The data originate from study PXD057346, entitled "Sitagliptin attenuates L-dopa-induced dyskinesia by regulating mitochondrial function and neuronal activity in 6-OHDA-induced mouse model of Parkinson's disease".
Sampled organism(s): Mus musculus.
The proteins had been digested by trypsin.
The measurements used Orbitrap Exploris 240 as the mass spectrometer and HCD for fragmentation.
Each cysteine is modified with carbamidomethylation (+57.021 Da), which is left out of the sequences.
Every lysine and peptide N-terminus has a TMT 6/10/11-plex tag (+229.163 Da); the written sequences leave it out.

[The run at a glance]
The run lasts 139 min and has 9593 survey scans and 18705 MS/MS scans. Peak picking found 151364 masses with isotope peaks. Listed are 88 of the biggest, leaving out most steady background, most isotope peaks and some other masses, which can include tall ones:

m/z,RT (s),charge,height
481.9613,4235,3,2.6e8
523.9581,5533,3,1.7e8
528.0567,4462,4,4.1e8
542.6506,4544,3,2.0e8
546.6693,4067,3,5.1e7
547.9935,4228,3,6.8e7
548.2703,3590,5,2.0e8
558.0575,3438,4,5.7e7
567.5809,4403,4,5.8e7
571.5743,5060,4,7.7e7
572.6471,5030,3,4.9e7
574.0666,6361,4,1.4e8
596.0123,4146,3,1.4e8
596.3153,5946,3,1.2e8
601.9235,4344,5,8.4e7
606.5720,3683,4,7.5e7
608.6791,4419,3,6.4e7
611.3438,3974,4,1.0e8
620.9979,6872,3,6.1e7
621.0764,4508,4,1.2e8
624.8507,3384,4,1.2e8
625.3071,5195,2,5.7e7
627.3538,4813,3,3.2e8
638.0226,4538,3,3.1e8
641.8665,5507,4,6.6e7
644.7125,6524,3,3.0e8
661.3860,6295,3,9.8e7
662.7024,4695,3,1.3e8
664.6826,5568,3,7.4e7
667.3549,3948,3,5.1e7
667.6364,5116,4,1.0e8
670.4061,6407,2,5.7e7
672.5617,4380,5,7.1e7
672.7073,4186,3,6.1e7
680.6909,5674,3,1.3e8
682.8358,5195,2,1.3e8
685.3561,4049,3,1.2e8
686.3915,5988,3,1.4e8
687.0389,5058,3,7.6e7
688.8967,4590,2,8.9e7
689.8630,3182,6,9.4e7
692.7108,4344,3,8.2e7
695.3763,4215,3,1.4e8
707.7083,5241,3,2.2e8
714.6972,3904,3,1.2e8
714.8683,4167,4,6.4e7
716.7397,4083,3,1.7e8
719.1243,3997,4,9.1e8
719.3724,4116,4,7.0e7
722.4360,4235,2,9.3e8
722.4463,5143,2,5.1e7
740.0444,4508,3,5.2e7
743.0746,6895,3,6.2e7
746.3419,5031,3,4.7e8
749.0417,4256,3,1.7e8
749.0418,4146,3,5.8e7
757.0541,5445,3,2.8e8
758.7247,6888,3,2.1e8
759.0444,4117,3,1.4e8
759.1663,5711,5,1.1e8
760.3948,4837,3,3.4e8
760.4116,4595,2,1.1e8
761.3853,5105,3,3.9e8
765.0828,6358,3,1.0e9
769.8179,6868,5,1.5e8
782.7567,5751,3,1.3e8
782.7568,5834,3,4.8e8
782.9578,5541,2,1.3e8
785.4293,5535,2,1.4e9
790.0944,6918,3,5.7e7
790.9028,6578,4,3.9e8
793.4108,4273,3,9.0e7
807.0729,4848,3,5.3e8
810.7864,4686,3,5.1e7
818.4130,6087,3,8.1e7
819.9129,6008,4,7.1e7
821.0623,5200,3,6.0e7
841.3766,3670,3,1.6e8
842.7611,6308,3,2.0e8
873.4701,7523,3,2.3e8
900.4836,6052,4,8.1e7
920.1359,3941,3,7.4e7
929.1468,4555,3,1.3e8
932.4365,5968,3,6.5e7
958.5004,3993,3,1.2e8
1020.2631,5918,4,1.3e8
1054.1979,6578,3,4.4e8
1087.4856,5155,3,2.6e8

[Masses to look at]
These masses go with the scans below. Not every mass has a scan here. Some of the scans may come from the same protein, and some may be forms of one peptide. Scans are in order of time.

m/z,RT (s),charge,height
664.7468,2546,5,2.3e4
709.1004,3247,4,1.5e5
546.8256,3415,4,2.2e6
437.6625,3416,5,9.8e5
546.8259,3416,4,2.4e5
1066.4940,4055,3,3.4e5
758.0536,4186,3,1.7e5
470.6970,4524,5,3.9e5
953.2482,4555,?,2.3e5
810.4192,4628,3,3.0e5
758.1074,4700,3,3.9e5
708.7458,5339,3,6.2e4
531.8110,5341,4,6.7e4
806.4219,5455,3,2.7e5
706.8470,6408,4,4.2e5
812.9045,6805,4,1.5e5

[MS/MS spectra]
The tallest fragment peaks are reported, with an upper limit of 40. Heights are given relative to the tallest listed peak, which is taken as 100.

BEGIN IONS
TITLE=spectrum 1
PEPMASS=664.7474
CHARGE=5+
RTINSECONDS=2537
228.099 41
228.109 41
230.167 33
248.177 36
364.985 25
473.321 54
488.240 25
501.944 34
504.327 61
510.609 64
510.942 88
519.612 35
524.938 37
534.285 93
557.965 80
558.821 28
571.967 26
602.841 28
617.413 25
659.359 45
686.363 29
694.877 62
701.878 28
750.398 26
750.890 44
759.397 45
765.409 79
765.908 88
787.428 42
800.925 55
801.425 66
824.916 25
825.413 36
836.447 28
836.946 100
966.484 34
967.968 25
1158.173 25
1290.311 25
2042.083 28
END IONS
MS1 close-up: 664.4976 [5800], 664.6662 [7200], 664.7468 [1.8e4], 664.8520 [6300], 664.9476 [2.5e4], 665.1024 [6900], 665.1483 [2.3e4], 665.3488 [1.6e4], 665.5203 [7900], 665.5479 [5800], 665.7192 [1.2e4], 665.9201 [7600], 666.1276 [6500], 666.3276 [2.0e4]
Explained peaks:
ion	m/z
whole tag	230.167
y2	473.321
b9³⁺	510.609
b9³⁺ M+1	510.942
b10³⁺	534.285
b11³⁺	557.965
y8²⁺	558.821
y10²⁺	659.359
y11-NH3²⁺	686.363
y11²⁺	694.877
y12-H2O²⁺	750.398
y12-NH3²⁺	750.890
y12²⁺	759.397
b9²⁺	765.409
b9²⁺ M+1	765.908
b10²⁺	800.925
b10²⁺ M+1	801.425
y13²⁺	824.916
y13²⁺ M+1	825.413
b11²⁺	836.447
b13²⁺	966.484
Potential peptides:
* KEEREAEAQAAMEANSEGSLTRPK - fairly confident

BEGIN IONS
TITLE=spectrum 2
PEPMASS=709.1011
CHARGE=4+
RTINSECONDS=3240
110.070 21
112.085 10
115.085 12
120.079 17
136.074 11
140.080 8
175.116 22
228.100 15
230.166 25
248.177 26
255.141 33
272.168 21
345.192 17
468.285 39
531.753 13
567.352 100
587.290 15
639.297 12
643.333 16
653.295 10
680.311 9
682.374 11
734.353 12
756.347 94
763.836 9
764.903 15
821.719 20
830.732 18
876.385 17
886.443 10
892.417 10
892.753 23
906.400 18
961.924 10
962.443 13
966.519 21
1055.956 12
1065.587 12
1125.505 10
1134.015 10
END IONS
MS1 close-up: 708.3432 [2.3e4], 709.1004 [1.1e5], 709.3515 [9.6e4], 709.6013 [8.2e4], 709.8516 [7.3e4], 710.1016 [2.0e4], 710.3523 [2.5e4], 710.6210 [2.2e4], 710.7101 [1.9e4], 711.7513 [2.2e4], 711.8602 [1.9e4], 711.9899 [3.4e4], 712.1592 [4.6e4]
Explained peaks:
ion	m/z
imm. R-NH3	112.085
imm. F	120.079
imm. Y	136.074
y1	175.116
whole tag	230.166
y2-NH3	255.141
y2	272.168
b1	345.192
y4	468.285
b8²⁺	531.753
y5	567.352
b4	587.290
y18³⁺	643.333
b10²⁺	653.295
b18³⁺	680.311
y6	682.374
b5	734.353
b20³⁺	756.347
y15²⁺	764.903
b22³⁺	821.719
b14-NH3²⁺	876.385
y17²⁺	886.443
b7	906.400
y10	966.519
y11	1065.587
b20-NH3²⁺	1125.505
b20²⁺	1134.015
Potential peptides:
* DQGGFGDRNEYGSRVGGGIDVPVPR - confident

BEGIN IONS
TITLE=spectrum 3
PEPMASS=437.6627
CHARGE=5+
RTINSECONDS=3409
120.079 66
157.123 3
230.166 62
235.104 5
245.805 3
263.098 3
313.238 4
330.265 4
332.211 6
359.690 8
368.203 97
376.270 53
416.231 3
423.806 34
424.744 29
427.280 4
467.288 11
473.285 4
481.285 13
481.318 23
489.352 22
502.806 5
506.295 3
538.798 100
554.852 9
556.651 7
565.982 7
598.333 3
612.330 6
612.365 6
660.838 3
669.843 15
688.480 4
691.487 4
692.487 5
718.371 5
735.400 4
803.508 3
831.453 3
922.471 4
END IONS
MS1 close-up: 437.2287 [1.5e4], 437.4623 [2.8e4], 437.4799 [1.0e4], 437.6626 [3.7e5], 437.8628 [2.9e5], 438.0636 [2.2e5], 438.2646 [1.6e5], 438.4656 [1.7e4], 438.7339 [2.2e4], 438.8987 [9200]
Explained peaks:
ion	m/z
imm. F	120.079
whole tag	230.166
internal DF-CO	235.104
b4³⁺	245.805
internal DF	263.098
b4-NH3²⁺	359.690
b4²⁺	368.203
y1	376.270
b5-NH3²⁺	416.231
y3²⁺	423.806
b5²⁺	424.744
internal DK	473.285
b6²⁺	481.285
y4²⁺	481.318
y2	489.352
b2-NH3	506.295
b7²⁺	538.798
y5²⁺	554.852
b10³⁺	565.982
b8²⁺	612.330
y6²⁺	612.365
b9-H2O²⁺	660.838
b9²⁺	669.843
b4-NH3	718.371
b4	735.400
b5-NH3	831.453
Potential peptides:
* HRPDLIDFDKLK - confident

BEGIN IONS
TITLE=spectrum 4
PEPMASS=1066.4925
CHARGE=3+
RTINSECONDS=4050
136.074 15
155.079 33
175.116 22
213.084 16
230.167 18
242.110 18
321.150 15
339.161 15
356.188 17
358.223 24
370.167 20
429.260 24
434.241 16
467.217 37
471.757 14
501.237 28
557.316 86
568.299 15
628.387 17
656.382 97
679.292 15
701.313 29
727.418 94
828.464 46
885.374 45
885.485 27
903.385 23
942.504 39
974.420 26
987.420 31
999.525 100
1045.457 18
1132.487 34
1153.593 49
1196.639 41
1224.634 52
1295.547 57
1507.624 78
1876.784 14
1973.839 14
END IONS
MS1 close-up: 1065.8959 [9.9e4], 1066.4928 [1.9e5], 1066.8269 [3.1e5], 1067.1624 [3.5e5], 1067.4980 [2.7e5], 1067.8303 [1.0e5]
Explained peaks:
ion	m/z
imm. Y	136.074
internal GP	155.079
y1	175.116
internal PD	213.084
whole tag	230.167
internal PGS	242.110
y2-NH3	321.150
internal PPGS	339.161
b1	358.223
internal PGSQ	370.167
b2	429.260
internal PPGSQ	467.217
y3	501.237
b3	557.316
a4	628.387
b4	656.382
y5	701.313
b5	727.418
b6	828.464
y6-H2O	885.374
b7	885.485
y6	903.385
b8	942.504
y7	974.420
y17²⁺	987.420
b9	999.525
y8	1045.457
y9	1132.487
b11	1153.593
a12	1196.639
b12	1224.634
y10	1295.547
y12	1507.624
y16	1876.784
y17	1973.839
Potential peptides:
* QAQVATGGGPGAPPGSQPDYSAAW[+15.9949]AEYYR - fairly confident

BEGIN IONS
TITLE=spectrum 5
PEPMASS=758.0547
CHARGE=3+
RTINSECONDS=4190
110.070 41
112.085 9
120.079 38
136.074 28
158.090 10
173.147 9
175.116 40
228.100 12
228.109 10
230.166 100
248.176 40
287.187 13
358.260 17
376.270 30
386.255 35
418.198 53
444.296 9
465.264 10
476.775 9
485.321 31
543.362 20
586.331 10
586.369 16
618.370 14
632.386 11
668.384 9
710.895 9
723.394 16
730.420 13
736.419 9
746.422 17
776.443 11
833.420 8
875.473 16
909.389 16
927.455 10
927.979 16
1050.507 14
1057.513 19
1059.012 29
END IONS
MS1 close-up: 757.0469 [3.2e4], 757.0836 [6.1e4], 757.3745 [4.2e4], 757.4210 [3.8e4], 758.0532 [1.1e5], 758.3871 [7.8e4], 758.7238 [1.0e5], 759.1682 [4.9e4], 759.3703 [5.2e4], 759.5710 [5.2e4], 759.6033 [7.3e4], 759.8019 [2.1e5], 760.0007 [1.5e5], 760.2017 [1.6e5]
Explained peaks:
ion	m/z
imm. R-NH3	112.085
imm. F	120.079
y1-NH3	158.090
y1	175.116
whole tag	230.166
b1	287.187
a2	358.260
b2	386.255
y3	418.198
b3	485.321
b4	632.386
b9²⁺	710.895
b5	746.422
b6	875.473
y8	909.389
b13²⁺	927.979
Potential peptides:
* GVVFNEMKGAFTDNER - confident

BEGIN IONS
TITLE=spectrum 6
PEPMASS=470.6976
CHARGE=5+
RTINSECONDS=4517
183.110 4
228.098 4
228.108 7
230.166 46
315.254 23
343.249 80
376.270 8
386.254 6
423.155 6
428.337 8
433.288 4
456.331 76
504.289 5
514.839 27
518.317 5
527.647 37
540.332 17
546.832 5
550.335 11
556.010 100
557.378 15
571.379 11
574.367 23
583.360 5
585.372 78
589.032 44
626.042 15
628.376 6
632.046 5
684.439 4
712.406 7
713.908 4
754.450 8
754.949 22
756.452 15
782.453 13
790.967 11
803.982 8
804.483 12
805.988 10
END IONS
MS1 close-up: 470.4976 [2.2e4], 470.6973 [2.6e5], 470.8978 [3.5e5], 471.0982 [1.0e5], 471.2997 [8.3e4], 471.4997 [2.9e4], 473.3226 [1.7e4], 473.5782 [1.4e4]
Explained peaks:
ion	m/z
internal LS[-18.0106]	183.110
whole tag	230.166
a1	315.254
b1	343.249
y1	376.270
a2	428.337
y7³⁺	433.288
b2	456.331
y5²⁺	514.839
y10³⁺	518.317
y11³⁺	556.010
a3	557.378
y6²⁺	571.379
y3	574.367
b3	585.372
y12³⁺	589.032
y13³⁺	632.046
b4	684.439
Potential peptides:
* LLEVLS[-18.0106]GERLPKPTK - leaning
* LLEVLSGE[-18.0106]RLPKPTK - doubtful

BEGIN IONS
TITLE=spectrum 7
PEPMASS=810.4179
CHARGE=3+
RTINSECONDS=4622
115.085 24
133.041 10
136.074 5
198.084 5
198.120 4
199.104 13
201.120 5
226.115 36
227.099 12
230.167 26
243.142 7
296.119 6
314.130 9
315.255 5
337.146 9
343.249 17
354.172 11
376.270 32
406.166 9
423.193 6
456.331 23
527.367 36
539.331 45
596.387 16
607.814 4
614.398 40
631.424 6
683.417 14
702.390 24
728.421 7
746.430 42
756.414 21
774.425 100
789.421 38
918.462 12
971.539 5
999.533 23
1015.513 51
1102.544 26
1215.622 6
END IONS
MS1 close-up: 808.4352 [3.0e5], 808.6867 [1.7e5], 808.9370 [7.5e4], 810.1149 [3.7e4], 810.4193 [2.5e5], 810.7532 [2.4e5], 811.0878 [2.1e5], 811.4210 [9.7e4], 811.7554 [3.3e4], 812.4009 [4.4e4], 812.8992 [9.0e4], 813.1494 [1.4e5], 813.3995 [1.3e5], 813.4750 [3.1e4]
Explained peaks:
ion	m/z
imm. C(cam)	133.041
imm. Y	136.074
internal PQ-CO	198.120
internal PE-CO	199.104
internal SL	201.120
internal PQ	226.115
internal PE	227.099
whole tag	230.167
internal SPE-H2O	296.119
internal SPE	314.130
a1	315.255
b1	343.249
internal PQQ	354.172
y1	376.270
b2	456.331
b3	527.367
y2	539.331
b4-H2O	596.387
b4	614.398
y3	702.390
a5	746.430
b5-H2O	756.414
b5	774.425
y4	789.421
y5	918.462
a7	971.539
b7	999.533
y6	1015.513
y7	1102.544
y8	1215.622
Potential peptides:
* ILASCPQQSLSPESYYK - confident

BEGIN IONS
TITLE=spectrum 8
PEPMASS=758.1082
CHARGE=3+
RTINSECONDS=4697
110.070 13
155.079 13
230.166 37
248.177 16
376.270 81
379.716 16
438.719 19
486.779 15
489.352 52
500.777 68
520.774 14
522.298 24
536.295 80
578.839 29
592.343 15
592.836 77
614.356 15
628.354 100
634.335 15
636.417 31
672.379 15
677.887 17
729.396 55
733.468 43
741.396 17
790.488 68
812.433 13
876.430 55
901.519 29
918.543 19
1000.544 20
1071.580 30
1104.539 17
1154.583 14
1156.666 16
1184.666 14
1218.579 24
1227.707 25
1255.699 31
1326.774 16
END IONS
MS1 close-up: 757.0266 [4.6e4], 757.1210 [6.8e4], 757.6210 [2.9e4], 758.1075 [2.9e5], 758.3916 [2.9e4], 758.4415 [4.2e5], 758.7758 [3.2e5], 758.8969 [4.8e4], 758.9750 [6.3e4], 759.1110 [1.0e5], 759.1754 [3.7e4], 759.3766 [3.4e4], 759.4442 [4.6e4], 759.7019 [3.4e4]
Explained peaks:
ion	m/z
internal GP	155.079
whole tag	230.166
y1	376.270
b5²⁺	379.716
y2	489.352
b7²⁺	500.777
b8²⁺	536.295
b9²⁺	592.836
b10²⁺	628.354
y3	636.417
b11²⁺	677.887
y4	733.468
b5-NH3	741.396
y5	790.488
y6-NH3	901.519
y6	918.543
b7	1000.544
b8	1071.580
a9	1156.666
b9	1184.666
a10	1227.707
b10	1255.699
Potential peptides:
* GSRVEIEAIAVQGPFIK - confident

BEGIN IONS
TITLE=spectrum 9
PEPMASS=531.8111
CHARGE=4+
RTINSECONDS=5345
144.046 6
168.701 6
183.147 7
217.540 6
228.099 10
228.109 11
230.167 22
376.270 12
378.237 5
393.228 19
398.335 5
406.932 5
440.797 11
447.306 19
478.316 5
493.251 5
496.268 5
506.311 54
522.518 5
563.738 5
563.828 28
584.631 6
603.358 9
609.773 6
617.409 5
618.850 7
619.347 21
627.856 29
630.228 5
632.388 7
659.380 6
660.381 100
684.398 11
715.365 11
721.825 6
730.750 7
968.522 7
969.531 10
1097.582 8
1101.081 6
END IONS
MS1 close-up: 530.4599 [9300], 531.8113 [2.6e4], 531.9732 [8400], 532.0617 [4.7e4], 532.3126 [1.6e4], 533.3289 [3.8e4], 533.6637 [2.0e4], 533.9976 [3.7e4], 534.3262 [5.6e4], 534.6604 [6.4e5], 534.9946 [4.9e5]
Explained peaks:
ion	m/z
whole tag	230.167
y1	376.270
b1	393.228
y3²⁺	440.797
a2	478.316
b2	506.311
y5²⁺	563.828
b3	603.358
y6-H2O²⁺	618.850
y6-NH3²⁺	619.347
y6²⁺	627.856
a4	632.388
b4	660.381
y7²⁺	684.398
Potential peptides:
* YLPGPLQDMFKK - confident

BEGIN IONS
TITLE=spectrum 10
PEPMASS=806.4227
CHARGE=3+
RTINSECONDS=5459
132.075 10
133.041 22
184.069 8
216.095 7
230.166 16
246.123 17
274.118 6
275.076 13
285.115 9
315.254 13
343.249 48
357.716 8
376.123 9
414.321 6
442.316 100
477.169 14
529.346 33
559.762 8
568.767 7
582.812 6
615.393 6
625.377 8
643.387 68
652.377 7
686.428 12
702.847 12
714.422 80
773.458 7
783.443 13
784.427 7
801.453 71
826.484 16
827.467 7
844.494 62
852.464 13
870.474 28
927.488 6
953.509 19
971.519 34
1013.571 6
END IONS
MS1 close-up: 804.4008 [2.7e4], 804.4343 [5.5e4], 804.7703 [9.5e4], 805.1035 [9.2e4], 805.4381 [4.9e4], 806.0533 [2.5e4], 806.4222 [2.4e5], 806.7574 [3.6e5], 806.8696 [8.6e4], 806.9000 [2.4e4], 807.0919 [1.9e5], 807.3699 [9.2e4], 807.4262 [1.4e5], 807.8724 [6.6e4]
Explained peaks:
ion	m/z
y9²⁺	652.377
Potential peptides:
* QPNGSLQCSPFHVRFGK - doubtful
* YVRPGGGFEPN[+0.9840]FTLFEK - doubtful

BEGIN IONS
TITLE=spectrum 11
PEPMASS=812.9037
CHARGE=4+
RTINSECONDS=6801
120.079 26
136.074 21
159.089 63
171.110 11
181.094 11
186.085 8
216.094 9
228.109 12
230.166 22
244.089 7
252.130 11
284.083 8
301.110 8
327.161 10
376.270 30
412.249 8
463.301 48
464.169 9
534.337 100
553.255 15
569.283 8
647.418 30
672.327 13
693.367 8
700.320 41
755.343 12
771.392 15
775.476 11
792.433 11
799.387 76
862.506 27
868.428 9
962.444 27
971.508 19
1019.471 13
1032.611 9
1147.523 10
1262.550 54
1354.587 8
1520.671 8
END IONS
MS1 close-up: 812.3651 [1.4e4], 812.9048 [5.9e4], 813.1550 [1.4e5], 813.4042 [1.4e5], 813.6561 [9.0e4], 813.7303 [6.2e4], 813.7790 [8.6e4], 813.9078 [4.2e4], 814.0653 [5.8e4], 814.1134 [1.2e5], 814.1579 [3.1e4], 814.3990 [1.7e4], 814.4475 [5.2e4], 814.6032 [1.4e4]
Explained peaks:
ion	m/z
imm. F	120.079
imm. Y	136.074
imm. W	159.089
internal GL	171.110
internal GQ	186.085
internal SQ	216.094
whole tag	230.166
internal QD	244.089
internal GQD	301.110
internal PTAG	327.161
y1	376.270
y2	463.301
internal YGQD	464.169
y3	534.337
b2	553.255
internal PTAGLE	569.283
y4	647.418
a3	672.327
b3	700.320
a4	771.392
y5	775.476
b4	799.387
y6	862.506
b5	962.444
b6	1019.471
y8	1032.611
b7	1147.523
b8	1262.550
Potential peptides:
* YCFVYGQDWAPTAGLEEGISQIASK - confident

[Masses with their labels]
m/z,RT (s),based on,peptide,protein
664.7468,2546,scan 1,KEEREAEAQAAMEANSEGSLTRPK,Cplx1
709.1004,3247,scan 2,DQGGFGDRNEYGSRVGGGIDVPVPR,Khsrp
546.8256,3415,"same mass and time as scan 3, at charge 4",HRPDLIDFDKLK,Sptbn1 (or a close relative)
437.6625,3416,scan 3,HRPDLIDFDKLK,Sptbn1 (or a close relative)
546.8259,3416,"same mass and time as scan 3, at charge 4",HRPDLIDFDKLK,Sptbn1 (or a close relative)
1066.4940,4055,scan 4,QAQVATGGGPGAPPGSQPDYSAAW[+15.9949]AEYYR,Khsrp
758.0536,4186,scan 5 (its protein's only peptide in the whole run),GVVFNEMKGAFTDNER,Pitrm1 (rests on one peptide)
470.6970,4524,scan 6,LLEVLS[-18.0106]GERLPKPTK (site uncertain),Sptbn1
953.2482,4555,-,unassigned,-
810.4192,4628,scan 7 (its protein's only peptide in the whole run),ILASCPQQSLSPESYYK,Tango6 (rests on one peptide)
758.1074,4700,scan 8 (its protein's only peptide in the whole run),GSRVEIEAIAVQGPFIK,Rida (rests on one peptide)
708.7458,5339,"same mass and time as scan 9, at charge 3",YLPGPLQDMFKK,Cplx1 (or a close relative)
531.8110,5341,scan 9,YLPGPLQDMFKK,Cplx1 (or a close relative)
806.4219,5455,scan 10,QPNGSLQCSPFHVRFGK (only a guess),-
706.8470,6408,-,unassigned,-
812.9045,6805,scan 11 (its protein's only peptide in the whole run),YCFVYGQDWAPTAGLEEGISQIASK,B9d1 (rests on one peptide)

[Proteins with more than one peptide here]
- Scans 1 and 9: 2 peptides of Complexin-1 (Cplx1, P63040). These scans cover residues 75-98 and 123-134 of its 134 residues. 1 of the peptides could also come from a close relative.
- Scans 2 and 4: 2 peptides of Far upstream element-binding protein 2 (Khsrp, Q3U0V1). These scans cover residues 308-332 and 656-684 of its 748 residues.
- Scans 3 and 6: 2 peptides of Spectrin beta chain, non-erythrocytic 1 (Sptbn1, Q62261). These scans cover residues 91-105 and 215-226 of its 2363 residues. 1 of the peptides could also come from a close relative.